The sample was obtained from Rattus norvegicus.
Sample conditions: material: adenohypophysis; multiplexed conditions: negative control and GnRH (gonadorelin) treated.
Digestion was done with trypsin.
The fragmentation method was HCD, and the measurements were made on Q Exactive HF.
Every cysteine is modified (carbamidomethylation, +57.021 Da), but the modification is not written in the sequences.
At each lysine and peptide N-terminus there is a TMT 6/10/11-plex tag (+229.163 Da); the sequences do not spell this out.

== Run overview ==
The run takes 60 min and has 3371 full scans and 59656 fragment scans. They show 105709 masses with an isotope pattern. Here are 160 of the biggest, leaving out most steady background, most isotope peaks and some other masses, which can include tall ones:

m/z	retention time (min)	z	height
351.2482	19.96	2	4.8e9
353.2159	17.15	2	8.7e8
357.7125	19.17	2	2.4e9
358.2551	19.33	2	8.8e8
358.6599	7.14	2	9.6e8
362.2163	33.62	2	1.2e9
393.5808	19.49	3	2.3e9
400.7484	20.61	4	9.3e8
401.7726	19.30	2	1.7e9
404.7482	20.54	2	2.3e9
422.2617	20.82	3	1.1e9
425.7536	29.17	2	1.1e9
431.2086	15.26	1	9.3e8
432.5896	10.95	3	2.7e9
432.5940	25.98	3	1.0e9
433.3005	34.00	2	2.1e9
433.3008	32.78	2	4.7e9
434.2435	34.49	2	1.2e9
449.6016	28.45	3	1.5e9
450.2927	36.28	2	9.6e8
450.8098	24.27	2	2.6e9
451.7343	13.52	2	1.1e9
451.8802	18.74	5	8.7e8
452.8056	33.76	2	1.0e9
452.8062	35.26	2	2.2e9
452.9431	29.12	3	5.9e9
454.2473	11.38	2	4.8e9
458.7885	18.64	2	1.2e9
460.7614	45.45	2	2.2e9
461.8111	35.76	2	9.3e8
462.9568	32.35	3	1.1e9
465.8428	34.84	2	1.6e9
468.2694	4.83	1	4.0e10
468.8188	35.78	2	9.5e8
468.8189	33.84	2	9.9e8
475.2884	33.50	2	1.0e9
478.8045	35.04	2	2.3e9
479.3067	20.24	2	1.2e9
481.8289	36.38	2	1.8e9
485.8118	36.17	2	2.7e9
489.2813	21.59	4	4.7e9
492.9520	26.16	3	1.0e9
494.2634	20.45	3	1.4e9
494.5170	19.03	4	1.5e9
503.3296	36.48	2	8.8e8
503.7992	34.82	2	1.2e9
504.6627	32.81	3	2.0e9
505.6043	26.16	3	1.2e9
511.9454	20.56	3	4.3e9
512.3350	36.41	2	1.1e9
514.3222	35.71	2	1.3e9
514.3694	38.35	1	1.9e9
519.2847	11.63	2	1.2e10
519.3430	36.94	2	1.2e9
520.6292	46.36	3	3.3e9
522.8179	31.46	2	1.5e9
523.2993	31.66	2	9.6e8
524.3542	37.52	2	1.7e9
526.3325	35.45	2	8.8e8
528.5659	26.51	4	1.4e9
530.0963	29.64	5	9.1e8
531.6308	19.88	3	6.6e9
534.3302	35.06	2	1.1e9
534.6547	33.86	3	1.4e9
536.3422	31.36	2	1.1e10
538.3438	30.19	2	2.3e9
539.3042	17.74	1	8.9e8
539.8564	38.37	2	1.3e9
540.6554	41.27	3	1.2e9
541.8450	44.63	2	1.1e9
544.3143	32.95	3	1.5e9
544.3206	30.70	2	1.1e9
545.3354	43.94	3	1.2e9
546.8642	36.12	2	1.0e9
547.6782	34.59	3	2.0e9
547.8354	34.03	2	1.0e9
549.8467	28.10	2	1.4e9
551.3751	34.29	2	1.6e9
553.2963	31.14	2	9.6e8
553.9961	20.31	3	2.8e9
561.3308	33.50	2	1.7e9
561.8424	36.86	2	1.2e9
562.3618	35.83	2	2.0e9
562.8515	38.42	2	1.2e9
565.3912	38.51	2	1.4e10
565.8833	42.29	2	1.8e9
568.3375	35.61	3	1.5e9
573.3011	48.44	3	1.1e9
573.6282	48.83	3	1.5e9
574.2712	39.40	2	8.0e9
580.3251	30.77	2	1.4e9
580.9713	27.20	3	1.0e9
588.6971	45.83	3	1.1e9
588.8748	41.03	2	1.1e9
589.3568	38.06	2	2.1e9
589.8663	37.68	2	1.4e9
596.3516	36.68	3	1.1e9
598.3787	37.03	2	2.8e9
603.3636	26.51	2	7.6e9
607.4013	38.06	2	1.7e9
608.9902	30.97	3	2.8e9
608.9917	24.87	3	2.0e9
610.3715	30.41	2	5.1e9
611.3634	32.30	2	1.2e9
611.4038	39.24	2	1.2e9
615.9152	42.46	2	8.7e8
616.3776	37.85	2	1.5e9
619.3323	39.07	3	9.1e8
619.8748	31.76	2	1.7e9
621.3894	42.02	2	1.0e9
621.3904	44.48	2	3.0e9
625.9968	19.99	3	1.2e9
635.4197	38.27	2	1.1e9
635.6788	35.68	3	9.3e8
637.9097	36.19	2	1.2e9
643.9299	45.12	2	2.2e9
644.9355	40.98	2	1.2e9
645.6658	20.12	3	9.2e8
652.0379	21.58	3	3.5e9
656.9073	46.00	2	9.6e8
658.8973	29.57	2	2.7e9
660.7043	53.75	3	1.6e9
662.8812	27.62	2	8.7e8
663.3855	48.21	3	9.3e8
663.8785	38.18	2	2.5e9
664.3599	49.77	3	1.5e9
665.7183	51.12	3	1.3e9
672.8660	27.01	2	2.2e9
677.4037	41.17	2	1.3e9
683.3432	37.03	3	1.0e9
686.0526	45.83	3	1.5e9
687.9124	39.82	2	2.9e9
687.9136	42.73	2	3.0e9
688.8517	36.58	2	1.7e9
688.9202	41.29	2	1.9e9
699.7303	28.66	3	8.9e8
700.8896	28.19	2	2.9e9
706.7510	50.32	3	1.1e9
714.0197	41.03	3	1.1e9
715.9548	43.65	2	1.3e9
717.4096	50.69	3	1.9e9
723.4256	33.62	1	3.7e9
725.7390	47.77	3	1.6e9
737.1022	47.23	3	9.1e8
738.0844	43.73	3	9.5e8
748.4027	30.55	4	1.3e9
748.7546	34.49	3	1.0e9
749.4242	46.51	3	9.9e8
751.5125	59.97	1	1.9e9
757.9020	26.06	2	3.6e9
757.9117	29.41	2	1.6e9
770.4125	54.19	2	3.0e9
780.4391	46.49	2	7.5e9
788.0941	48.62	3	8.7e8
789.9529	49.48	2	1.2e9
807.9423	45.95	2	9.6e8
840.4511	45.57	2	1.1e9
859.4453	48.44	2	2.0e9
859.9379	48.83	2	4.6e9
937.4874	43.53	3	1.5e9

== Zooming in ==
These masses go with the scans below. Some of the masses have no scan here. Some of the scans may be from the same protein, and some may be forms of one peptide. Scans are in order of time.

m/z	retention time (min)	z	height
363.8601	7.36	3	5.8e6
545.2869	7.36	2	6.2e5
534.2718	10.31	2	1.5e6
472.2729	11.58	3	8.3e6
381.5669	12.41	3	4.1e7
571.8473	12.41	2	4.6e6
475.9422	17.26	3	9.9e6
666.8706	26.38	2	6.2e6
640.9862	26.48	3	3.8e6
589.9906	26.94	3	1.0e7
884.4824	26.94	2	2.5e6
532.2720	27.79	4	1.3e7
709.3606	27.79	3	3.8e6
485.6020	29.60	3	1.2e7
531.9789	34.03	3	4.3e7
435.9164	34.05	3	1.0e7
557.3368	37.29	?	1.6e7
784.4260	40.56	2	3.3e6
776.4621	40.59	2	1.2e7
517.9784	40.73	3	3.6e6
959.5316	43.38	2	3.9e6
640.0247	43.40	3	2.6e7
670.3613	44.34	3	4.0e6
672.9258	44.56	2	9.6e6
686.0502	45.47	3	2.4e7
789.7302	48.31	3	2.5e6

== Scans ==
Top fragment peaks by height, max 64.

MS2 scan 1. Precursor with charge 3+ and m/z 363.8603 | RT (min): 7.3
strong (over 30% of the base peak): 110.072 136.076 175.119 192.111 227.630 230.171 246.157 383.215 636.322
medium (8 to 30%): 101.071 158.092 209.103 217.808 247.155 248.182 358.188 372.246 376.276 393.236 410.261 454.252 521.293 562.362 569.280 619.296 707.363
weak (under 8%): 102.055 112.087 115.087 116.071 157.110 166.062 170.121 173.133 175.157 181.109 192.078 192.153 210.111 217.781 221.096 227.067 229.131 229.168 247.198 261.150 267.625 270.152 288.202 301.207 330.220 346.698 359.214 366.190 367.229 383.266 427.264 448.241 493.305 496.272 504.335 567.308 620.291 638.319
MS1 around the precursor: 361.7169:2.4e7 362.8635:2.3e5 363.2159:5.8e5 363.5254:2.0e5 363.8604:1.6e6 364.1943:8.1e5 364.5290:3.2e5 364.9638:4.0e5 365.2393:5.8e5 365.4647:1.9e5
Fragment annotation:
101.071 imm. Q
110.072 imm. H
112.087 imm. R-NH3
136.076 imm. Y
157.110 y1-H2O
158.092 y1-NH3
175.119 y1
181.109 int AH-CO
192.111 y3^2
209.103 int AH
227.630 y4^2
229.131 y2-NH3
230.171 cleaved tag
246.157 y2
358.188 prec-NH3^3
366.190 y3-NH3
383.215 y3
393.236 b1
454.252 y4
521.293 b2
569.280 y5
619.296 b3-NH3
636.322 b3
707.363 b4
Hits:
1. YQDAHAR (confidence 99%)
From: Nesprin-2 (Syne2, A0A5P8DHK3)

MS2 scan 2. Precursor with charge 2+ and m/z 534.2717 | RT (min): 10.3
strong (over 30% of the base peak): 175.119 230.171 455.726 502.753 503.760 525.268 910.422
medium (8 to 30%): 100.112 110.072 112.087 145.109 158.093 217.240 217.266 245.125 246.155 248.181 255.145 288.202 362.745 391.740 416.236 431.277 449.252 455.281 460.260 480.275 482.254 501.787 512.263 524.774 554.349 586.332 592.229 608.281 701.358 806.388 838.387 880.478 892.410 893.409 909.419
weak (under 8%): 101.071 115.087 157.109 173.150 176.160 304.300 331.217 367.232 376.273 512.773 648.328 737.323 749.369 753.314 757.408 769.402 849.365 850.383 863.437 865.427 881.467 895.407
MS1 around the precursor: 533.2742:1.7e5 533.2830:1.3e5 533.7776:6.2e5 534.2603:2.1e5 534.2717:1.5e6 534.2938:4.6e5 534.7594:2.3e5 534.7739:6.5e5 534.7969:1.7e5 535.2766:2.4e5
Fragment annotation:
112.087 imm. R-NH3
157.109 y1-H2O
158.093 y1-NH3
175.119 y1
230.171 cleaved tag
245.125 y2-NH3
331.217 b1
460.260 b2
525.268 prec-H2O^2
608.281 y6
737.323 y7
749.369 b5
806.388 b6
Hits:
1. TEMGTGSR (confidence 99%)
From: Protein capicua homolog (Cic, A0A8I6APH0)

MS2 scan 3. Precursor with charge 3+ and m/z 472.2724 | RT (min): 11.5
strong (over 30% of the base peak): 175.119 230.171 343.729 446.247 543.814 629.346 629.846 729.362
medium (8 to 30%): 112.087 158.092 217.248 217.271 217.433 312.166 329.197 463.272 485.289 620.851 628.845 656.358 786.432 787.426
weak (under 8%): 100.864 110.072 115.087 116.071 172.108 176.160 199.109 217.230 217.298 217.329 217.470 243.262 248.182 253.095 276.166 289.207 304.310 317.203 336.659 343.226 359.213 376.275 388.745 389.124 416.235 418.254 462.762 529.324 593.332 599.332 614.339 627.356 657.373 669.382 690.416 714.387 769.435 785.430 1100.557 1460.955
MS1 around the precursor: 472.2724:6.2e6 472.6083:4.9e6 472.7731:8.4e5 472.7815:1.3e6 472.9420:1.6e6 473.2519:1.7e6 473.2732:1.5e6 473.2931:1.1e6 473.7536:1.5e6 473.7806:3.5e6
Fragment annotation:
112.087 imm. R-NH3
158.092 y1-NH3
175.119 y1
230.171 cleaved tag
289.207 a1
312.166 y3-NH3
317.203 b1
329.197 y3
343.729 y4^2
418.254 a2
446.247 b2
485.289 y7^2
543.814 b6^2
614.339 b4
620.851 b8^2
729.362 b5
Hits:
1. SEPADKPGR (confidence 90%)
From: Microtubule-associated protein 1S (Map1s, P0C5W1)

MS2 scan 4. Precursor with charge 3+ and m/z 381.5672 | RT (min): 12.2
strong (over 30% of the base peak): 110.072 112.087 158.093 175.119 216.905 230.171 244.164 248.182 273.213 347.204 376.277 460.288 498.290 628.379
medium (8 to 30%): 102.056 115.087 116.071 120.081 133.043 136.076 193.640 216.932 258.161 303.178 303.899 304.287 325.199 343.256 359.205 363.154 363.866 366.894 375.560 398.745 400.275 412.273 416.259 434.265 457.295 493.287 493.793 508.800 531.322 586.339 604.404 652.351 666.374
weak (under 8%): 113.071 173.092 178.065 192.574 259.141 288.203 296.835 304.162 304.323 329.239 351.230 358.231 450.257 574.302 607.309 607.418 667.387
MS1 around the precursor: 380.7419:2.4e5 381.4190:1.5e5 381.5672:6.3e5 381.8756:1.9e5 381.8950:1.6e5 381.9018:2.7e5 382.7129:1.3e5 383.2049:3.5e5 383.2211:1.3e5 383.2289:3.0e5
Fragment annotation:
102.056 imm. E
112.087 imm. R-NH3
158.093 y1-NH3
175.119 y1
193.640 b1^2
230.171 cleaved tag
258.161 b2^2
259.141 y2-NH3
347.204 y3
375.560 prec-H2O^3
398.745 b5^2
434.265 b6^2
460.288 y4
498.290 b2-NH3
531.322 y5
628.379 y6
666.374 b4-NH3
Hits:
1. REPALATR (confidence 99%)
From: Microtubule-associated protein 1S (Map1s, P0C5W1)

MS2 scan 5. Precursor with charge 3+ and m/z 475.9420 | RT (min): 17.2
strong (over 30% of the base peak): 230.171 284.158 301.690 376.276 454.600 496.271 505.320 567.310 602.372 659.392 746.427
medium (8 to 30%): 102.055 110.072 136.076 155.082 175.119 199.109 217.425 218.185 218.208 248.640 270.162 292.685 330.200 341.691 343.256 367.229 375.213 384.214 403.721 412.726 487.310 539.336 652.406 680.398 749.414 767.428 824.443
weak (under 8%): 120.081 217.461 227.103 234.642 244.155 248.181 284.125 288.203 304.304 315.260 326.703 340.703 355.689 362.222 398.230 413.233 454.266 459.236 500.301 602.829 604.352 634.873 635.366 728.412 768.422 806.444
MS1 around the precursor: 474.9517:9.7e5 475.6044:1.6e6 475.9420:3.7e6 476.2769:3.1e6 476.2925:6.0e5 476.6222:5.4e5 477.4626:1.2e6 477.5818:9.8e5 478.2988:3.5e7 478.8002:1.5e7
Fragment annotation:
102.055 imm. E
110.072 imm. H
155.082 int GP
199.109 int PE-CO
227.103 int PE
230.171 cleaved tag
244.155 y2-H2O^2
248.640 b2^2
284.125 int GPE
284.158 b3^2
292.685 y3-H2O^2
301.690 y3^2
330.200 y4^2
340.703 b4^2
367.229 b1
375.213 b5-H2O^2
376.276 y1
384.214 b5^2
403.721 b6-H2O^2
412.726 b6^2
487.310 y2-H2O
496.271 b2
505.320 y2
567.310 b3
602.372 y3
659.392 y4
680.398 b4
728.412 y5-H2O
746.427 y5
749.414 b5-H2O
767.428 b5
806.444 b6-H2O
824.443 b6
Hits:
1. HEALSGPEK (confidence 99%)
From: Ubiquitin carboxyl-terminal hydrolase MINDY-1 (Mindy1, Q5BJQ2)

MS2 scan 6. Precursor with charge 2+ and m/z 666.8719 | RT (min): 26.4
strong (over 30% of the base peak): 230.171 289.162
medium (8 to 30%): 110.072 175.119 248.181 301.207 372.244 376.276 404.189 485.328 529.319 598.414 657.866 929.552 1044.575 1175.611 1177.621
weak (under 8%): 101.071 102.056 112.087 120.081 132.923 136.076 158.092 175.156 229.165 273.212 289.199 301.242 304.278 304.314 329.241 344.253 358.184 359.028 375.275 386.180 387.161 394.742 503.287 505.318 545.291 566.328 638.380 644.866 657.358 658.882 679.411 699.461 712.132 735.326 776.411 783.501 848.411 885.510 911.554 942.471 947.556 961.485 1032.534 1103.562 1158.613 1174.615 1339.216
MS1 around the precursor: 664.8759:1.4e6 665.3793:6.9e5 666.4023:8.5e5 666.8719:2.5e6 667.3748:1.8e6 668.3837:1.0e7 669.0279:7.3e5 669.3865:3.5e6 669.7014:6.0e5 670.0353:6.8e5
Fragment annotation:
102.056 imm. E
112.087 imm. R-NH3
158.092 y1-NH3
175.119 y1
230.171 cleaved tag
273.212 a1
289.162 y3
301.207 b1
344.253 a2
372.244 b2
386.180 y4-H2O
387.161 y4-NH3
404.189 y4
485.328 b3
598.414 b4
657.866 prec-H2O^2
699.461 b5
735.326 y7
848.411 y8
929.552 b7
1032.534 y10
1044.575 b8
1158.613 b10
Hits:
1. AALITTEN(deam)GGR (confidence 99%)
From: Nesprin-2 (Syne2, A0A5P8DHK3)

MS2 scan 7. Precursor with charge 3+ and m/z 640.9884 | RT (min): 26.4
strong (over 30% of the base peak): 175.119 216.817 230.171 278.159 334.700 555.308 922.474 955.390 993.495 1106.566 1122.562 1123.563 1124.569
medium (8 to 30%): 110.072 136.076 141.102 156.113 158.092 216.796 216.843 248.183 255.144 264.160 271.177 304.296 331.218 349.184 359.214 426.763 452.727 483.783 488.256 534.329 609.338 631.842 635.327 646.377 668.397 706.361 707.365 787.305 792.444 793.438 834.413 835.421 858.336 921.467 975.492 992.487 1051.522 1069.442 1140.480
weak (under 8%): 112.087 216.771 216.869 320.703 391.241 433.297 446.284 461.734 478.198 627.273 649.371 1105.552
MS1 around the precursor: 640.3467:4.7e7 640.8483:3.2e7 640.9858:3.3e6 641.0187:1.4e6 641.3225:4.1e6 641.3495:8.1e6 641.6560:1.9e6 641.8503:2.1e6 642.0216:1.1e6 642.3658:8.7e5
Fragment annotation:
110.072 imm. H
112.087 imm. R-NH3
136.076 imm. Y
158.092 y1-NH3
175.119 y1
230.171 cleaved tag
278.159 b3^2
331.218 b1
334.700 b4^2
349.184 y3
391.241 b5^2
426.763 b6^2
478.198 y8^2
483.783 b7^2
555.308 b3
627.273 y5
668.397 b4
787.305 y6
858.336 y7
955.390 y8
1069.442 y9
1140.480 y10
Hits:
1. TSHLLANPACYDSSR (confidence 99%)
From: Nesprin-2 (Syne2, A0A5P8DHK3)

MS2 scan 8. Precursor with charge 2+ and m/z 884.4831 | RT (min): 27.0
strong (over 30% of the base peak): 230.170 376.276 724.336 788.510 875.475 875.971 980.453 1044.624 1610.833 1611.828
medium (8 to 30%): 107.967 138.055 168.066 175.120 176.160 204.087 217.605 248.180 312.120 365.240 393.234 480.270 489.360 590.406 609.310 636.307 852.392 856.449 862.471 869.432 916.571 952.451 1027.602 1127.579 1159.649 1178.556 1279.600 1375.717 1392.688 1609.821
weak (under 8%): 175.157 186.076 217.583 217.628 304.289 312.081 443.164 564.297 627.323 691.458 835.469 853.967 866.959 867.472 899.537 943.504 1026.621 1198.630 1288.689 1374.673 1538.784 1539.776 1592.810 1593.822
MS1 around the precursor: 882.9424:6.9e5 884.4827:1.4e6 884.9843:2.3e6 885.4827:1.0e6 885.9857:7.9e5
Fragment annotation:
230.170 cleaved tag
365.240 a1
376.276 y1
393.234 b1
480.270 b2
489.360 y2
590.406 y3
609.310 b3
691.458 y4
724.336 b4
788.510 y5
852.392 b5
875.475 prec-H2O^2
875.971 prec-NH3^2
899.537 y6-NH3
916.571 y6
952.451 a6
980.453 b6
1026.621 y7-H2O
1027.602 y7-NH3
1044.624 y7
1159.649 y8
1178.556 b8
1279.600 b9
1288.689 y9
1374.673 b10-H2O
1375.717 y10
1392.688 b10
Hits:
1. YSEDQQPTTLK (confidence 99%)
From: Nesprin-2 (Syne2, A0A5P8DHK3)

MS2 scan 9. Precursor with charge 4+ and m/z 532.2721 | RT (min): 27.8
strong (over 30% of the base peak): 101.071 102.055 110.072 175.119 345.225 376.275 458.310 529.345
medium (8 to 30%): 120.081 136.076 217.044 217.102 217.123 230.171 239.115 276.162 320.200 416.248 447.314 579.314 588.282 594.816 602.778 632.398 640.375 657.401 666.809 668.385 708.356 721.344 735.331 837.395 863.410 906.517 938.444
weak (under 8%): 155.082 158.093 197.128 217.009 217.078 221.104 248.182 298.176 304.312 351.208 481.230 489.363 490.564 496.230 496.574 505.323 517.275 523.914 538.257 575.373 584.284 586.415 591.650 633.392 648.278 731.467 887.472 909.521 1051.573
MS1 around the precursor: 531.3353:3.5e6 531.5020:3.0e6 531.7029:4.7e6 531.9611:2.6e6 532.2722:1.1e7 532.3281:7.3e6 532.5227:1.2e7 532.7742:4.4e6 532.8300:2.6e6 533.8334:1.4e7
Fragment annotation:
101.071 imm. Q
102.055 imm. E
110.072 imm. H
136.076 imm. Y
158.093 y1-NH3
175.119 y1
221.104 int TH-H2O
230.171 cleaved tag
239.115 int TH
345.225 y3
416.248 b1
458.310 y4
490.564 b9^3
517.275 y9-H2O^2
529.345 y5
538.257 b6^2
579.314 b2
594.816 y10^2
602.778 b7^2
640.375 y6-NH3
657.401 y6
666.809 b8^2
708.356 b3
735.331 b9^2
837.395 b4
938.444 b5
1051.573 y9
Hits:
1. WYEETHEQHQALGIR (confidence 99%)
From: Microtubule-associated protein 1S (Map1s, P0C5W1)

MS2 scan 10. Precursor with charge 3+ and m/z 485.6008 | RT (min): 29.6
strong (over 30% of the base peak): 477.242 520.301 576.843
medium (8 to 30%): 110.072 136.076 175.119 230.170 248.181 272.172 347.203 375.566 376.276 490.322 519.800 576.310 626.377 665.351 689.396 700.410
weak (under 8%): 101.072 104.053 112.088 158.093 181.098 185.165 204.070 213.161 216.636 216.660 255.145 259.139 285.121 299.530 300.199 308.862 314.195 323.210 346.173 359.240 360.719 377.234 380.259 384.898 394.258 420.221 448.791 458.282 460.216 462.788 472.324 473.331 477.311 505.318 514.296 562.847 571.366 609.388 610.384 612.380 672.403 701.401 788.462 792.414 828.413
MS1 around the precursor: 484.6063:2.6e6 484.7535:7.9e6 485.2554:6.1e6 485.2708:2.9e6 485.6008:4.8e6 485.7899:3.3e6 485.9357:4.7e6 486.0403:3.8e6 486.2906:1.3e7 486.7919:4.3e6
Fragment annotation:
110.072 imm. H
136.076 imm. Y
230.170 cleaved tag
314.195 b3^2
376.276 y1
377.234 b1
490.322 b2
505.318 y2
665.351 y3
828.413 y4
Hits:
1. FLHYCEK (confidence 99%)
From: Nesprin-2 (Syne2, A0A5P8DHK3)

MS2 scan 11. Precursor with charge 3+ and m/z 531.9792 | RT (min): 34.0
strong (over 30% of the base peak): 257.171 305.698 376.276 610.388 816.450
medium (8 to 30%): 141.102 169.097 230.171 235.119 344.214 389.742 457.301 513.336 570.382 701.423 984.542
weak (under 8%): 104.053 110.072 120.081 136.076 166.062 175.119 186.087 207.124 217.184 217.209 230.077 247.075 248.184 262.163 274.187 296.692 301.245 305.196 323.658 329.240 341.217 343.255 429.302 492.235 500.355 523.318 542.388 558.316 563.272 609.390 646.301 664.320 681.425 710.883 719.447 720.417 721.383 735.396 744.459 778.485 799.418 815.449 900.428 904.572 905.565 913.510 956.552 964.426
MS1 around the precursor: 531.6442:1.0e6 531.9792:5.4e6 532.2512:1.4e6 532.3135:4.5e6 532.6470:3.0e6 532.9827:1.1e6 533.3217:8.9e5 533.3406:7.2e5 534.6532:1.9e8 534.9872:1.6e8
Fragment annotation:
104.053 imm. M
110.072 imm. H
141.102 int PA-CO
169.097 int PA
207.124 int PH-CO
230.171 cleaved tag
235.119 int PH
247.075 int MD
257.171 y2^2
305.698 y3^2
341.217 y4^2
344.214 b1
376.276 y1
389.742 y5^2
429.302 a2
457.301 b2
513.336 y2
542.388 a3
570.382 b3
610.388 y3
681.425 y4
701.423 b4
778.485 y5
799.418 b5-NH3
816.450 b5
913.510 b6
956.552 a7
984.542 b7
Hits:
1. NLLMDPAPHK (confidence 99%)
From: Microtubule-associated protein 1S (Map1s, P0C5W1)

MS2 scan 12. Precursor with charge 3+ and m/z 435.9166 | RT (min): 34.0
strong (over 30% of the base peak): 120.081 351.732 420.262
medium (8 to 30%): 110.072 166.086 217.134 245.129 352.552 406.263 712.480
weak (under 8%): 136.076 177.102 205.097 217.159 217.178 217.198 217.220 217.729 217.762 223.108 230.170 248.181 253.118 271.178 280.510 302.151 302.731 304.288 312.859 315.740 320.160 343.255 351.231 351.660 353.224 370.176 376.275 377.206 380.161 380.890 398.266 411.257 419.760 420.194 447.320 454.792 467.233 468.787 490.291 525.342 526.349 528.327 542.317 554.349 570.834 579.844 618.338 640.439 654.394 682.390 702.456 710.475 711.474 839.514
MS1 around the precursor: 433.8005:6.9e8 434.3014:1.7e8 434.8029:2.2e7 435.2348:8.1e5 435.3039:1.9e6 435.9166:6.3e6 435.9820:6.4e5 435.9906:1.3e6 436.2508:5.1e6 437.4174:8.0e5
Fragment annotation:
110.072 imm. H
120.081 imm. F
166.086 y1
205.097 y2-H2O
217.134 int PF-CO
223.108 y2
230.170 cleaved tag
245.129 int PF
302.151 int PFG
351.732 b2^2
370.176 y3
411.257 b3-H2O^2
420.262 b3^2
467.233 y4
468.787 b4^2
542.317 b5^2
570.834 b6^2
702.456 b2
839.514 b3
Hits:
1. KDHPFGF (confidence 95%)
From: SUMO-conjugating enzyme UBC9 (Ube2i, P63281)

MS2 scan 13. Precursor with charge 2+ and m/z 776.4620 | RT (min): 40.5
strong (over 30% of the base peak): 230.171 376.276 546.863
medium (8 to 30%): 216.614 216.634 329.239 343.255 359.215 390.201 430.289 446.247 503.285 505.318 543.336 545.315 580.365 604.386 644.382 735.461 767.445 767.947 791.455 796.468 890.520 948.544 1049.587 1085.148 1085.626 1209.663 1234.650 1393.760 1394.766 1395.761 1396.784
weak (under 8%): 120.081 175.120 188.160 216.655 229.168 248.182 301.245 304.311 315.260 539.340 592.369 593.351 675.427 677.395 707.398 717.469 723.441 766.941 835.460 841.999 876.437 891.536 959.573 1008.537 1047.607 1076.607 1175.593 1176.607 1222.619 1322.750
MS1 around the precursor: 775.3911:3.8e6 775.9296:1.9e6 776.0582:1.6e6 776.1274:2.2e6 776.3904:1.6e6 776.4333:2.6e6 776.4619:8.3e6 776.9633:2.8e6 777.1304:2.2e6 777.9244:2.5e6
Fragment annotation:
230.171 cleaved tag
315.260 a1
343.255 b1
376.276 y1
430.289 b2
505.318 y2
593.351 b3
604.386 y3
707.398 b4
717.469 y4
767.445 prec-H2O^2
767.947 prec-NH3^2
835.460 b5
948.544 b6
959.573 y6
1047.607 b7
1209.663 y8
Hits:
1. LSYNQLVEK (confidence 99%)
From: Ubiquitin carboxyl-terminal hydrolase MINDY-1 (Mindy1, Q5BJQ2)
Probably co-isolated: VVDSMDALDK (2+), giving b3 543.336, y4 675.427, b6 876.437, y9 1222.619

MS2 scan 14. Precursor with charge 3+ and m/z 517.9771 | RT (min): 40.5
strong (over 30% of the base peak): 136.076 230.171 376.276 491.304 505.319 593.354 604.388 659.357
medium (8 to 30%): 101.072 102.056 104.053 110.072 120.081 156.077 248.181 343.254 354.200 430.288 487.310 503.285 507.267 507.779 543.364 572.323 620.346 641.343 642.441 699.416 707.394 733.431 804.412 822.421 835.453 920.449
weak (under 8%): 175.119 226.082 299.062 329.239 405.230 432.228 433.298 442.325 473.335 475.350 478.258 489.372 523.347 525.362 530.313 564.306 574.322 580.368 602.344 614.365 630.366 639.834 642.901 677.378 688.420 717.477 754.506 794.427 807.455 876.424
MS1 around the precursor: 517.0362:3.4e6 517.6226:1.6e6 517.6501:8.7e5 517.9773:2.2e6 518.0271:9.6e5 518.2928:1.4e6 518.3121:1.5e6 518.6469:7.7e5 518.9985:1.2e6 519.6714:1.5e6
Same neutral mass as scan 13, at another charge and at about the same time. The peaks in common include that scan's b2, b3, b4, b5, y1, y2, y3 and y4.
Fragment annotation:
101.072 imm. Q
102.056 imm. E
136.076 imm. Y
230.171 cleaved tag
343.254 b1
376.276 y1
430.288 b2
487.310 y2-H2O
505.319 y2
593.354 b3
604.388 y3
707.394 b4
717.477 y4
807.455 a5
835.453 b5
Hits:
1. LSYNQLVEK (confidence 99%)
From: Ubiquitin carboxyl-terminal hydrolase MINDY-1 (Mindy1, Q5BJQ2)
Probably co-isolated: DLNSYLEDK (3+), giving y2 491.304, b3 572.323, y3 620.346, b4 659.357, y4 733.431, b5 822.421

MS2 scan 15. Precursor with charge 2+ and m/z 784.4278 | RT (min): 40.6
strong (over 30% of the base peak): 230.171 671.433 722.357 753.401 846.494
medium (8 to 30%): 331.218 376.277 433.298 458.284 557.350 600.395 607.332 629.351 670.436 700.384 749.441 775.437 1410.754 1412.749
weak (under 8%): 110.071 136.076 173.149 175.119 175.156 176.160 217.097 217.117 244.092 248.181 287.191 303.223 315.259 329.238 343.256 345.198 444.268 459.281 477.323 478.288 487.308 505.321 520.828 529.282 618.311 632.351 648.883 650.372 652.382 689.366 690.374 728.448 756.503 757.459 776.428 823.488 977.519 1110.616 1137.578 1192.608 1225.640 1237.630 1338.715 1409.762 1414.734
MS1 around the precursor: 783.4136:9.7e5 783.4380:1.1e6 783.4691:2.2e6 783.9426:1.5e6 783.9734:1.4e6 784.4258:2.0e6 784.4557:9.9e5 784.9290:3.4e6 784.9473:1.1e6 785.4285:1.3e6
Fragment annotation:
230.171 cleaved tag
303.223 a1
331.218 b1
376.277 y1
478.288 b2
487.308 y2-H2O
505.321 y2
607.332 b3
652.382 y3
722.357 b4
749.441 y4
846.494 y5
1237.630 y8
Hits:
1. TFEDPPFEK (confidence 99%)
From: Nesprin-2 (Syne2, A0A5P8DHK3)

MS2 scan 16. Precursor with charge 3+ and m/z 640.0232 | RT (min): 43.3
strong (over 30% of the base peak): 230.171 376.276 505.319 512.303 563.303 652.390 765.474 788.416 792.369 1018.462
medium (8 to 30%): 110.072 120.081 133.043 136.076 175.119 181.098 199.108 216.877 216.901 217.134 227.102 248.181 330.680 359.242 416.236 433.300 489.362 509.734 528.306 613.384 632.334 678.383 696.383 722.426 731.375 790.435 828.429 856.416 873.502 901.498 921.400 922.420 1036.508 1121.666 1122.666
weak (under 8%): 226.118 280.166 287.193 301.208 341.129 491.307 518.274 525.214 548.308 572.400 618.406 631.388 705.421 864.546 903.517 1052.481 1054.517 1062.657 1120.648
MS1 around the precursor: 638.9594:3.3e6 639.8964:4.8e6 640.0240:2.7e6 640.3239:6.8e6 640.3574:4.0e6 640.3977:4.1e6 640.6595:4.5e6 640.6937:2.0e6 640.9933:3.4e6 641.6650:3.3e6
Fragment annotation:
120.081 imm. F
133.043 imm. C(cam)
230.171 cleaved tag
287.193 b1
376.276 y1
505.319 y2
512.303 b3
652.390 y3
678.383 b5-H2O
696.383 b5
765.474 y4
828.429 a6
856.416 b6
864.546 y5
1036.508 b8-H2O
1054.517 b8
1062.657 y7
Hits:
1. GPQPSCPTVLFEK (confidence 99%)
From: Microtubule-associated protein 1S (Map1s, P0C5W1)
Probably co-isolated: ADFPAGIPECGTDALR (3+), giving y1 175.119, y3 359.242, b2 416.236, b3 563.303, y6 632.334, b6 788.416, y7 792.369, b7 901.498, y9 1018.462

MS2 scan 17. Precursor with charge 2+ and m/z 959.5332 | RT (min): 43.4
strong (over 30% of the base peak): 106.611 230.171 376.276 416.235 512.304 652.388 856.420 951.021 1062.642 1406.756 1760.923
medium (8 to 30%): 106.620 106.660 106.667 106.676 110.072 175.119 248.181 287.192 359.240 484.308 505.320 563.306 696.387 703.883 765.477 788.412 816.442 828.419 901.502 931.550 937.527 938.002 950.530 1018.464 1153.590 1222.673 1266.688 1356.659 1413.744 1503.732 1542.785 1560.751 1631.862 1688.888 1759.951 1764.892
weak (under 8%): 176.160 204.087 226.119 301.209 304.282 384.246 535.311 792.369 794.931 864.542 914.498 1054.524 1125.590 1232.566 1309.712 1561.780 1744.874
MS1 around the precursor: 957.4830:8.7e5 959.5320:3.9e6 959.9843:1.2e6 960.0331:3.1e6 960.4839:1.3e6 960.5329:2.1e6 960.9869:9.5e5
Same neutral mass as scan 16, in a different charge state and at about the same time. The peaks in common include scan 16's b6, b8, y1, y2, y3, y4, y5 and y7.
Fragment annotation:
226.119 int PQ
230.171 cleaved tag
287.192 b1
376.276 y1
384.246 b2
484.308 a3
505.320 y2
512.304 b3
652.388 y3
696.387 b5
703.883 y10^2
765.477 y4
816.442 y12^2
856.420 b6
864.542 y5
950.530 prec-H2O^2
951.021 prec-NH3^2
1054.524 b8
1062.642 y7
1125.590 a9
1153.590 b9
1222.673 y8
1309.712 y9
1406.756 y10
1413.744 b11
1542.785 b12
1631.862 y12
Hits:
1. GPQPSCPTVLFEK (confidence 99%)
From: Microtubule-associated protein 1S (Map1s, P0C5W1)
Probably co-isolated: ADFPAGIPECGTDALR (2+), giving y1 175.119, y3 359.240, b2 416.235, b3 563.306, b6 788.412, y7 792.369, b7 901.502, y9 1018.464, y13 1356.659, y14 1503.732

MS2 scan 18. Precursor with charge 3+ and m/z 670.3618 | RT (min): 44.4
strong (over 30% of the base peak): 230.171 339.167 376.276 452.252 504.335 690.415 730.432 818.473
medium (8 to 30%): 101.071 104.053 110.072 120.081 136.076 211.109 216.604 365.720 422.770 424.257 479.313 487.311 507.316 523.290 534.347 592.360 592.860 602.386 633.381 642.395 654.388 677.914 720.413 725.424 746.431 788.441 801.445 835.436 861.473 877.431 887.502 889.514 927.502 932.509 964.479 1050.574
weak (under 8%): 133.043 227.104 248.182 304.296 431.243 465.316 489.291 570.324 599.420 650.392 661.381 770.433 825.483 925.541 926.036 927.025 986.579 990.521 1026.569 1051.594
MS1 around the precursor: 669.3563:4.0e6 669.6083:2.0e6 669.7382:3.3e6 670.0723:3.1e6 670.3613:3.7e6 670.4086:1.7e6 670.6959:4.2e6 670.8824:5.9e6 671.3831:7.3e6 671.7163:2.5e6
Fragment annotation:
101.071 imm. Q
104.053 imm. M
230.171 cleaved tag
376.276 y1
487.311 y2-NH3
489.291 b3
504.335 y2
633.381 y3
720.413 y4
730.432 b5
835.436 y5
861.473 b6
932.509 b7
964.479 y6
Hits:
1. ASTLQMALEDSEQK (confidence 99%)
From: Nesprin-2 (Syne2, A0A5P8DHK3)

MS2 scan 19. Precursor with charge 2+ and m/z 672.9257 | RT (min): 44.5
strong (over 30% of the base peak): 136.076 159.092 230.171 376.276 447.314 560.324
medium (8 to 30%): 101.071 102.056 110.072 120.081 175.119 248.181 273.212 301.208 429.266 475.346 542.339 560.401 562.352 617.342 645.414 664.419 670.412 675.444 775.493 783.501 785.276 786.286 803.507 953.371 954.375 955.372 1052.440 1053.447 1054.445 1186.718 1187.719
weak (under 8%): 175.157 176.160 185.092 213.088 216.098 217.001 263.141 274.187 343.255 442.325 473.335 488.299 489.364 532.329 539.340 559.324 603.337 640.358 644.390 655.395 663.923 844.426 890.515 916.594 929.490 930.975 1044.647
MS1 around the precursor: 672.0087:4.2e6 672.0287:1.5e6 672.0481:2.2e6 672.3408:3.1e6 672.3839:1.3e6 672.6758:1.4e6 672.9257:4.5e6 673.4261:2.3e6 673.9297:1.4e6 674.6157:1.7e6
Fragment annotation:
101.071 imm. Q
159.092 imm. W
230.171 cleaved tag
273.212 a1
301.208 b1
376.276 y1
429.266 b2
542.339 b3
562.352 y2
663.923 prec-H2O^2
664.419 prec-NH3^2
670.412 b4
675.444 y3
783.501 b5
803.507 y4
916.594 y5
1044.647 y6
Hits:
1. AQLQLWK (confidence 99%)
From: Nesprin-2 (Syne2, A0A5P8DHK3)

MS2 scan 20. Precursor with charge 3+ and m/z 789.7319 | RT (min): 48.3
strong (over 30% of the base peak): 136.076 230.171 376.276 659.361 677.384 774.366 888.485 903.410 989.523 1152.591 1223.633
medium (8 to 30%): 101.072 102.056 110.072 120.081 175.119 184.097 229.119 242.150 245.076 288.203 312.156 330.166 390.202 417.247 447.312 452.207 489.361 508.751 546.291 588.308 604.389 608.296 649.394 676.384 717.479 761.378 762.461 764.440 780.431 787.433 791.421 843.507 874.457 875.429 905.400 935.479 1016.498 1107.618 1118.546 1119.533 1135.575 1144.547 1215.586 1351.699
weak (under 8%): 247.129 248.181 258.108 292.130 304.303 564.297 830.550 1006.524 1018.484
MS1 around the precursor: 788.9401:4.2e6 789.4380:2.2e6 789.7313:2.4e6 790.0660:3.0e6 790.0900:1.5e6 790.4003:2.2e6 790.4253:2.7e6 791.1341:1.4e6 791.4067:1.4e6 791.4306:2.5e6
Fragment annotation:
101.072 imm. Q
102.056 imm. E
136.076 imm. Y
175.119 y1
230.171 cleaved tag
242.150 int LQ
245.076 int DE
288.203 y2
390.202 b1
417.247 y3
546.291 y4
588.308 b3
659.361 y5
774.366 b5
787.433 y6
888.485 y7
903.410 b6
989.523 y8
1016.498 b7
1135.575 y9-NH3
1144.547 b8
1152.591 y9
1215.586 b9
1223.633 y10
1351.699 y11
Hits:
1. CPTADELQAYTTQLEELR (confidence 99%)
From: Nesprin-2 (Syne2, A0A5P8DHK3)

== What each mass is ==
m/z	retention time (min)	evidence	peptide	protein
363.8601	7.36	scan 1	YQDAHAR	Syne2
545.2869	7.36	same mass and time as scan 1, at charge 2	YQDAHAR	Syne2
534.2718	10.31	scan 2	TEMGTGSR	Cic
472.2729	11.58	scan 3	SEPADKPGR	Map1s
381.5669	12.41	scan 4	REPALATR	Map1s
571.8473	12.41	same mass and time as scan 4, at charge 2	REPALATR	Map1s
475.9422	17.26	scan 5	HEALSGPEK	Mindy1
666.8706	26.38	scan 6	AALITTEN(deam)GGR	Syne2
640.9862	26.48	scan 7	TSHLLANPACYDSSR	Syne2
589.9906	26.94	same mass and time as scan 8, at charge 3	YSEDQQPTTLK	Syne2
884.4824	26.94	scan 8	YSEDQQPTTLK	Syne2
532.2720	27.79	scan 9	WYEETHEQHQALGIR	Map1s
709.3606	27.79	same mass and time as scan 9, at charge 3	WYEETHEQHQALGIR	Map1s
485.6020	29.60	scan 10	FLHYCEK	Syne2
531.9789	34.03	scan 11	NLLMDPAPHK	Map1s
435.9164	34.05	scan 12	KDHPFGF	Ube2i
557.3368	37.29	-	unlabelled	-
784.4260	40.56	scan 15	TFEDPPFEK	Syne2
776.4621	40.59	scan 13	LSYNQLVEK	Mindy1
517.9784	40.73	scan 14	LSYNQLVEK	Mindy1
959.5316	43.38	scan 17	GPQPSCPTVLFEK	Map1s
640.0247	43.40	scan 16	GPQPSCPTVLFEK	Map1s
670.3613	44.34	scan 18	ASTLQMALEDSEQK	Syne2
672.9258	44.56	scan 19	AQLQLWK	Syne2
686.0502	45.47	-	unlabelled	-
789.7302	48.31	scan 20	CPTADELQAYTTQLEELR	Syne2

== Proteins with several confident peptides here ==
- Scans 1, 6, 7, 8, 10, 15, 18, 19 and 20: 9 peptides of Nesprin-2 (Syne2, A0A5P8DHK3). These scans cover residues 1052-1062, 1615-1623, 3808-3822, 3828-3841, 4334-4344, 4489-4506, 5356-5362, 5379-5385 and 5595-5601 of its 6876 residues.
- Scans 3, 4, 9, 11, 16 and 17: 5 peptides of Microtubule-associated protein 1S (Map1s, P0C5W1). These scans cover residues 107-116, 368-380, 491-498, 814-822 and 936-950 of its 972 residues.
- Scans 5, 13 and 14: 2 peptides of Ubiquitin carboxyl-terminal hydrolase MINDY-1 (Mindy1, Q5BJQ2). These scans cover residues 25-33 and 270-278 of its 482 residues.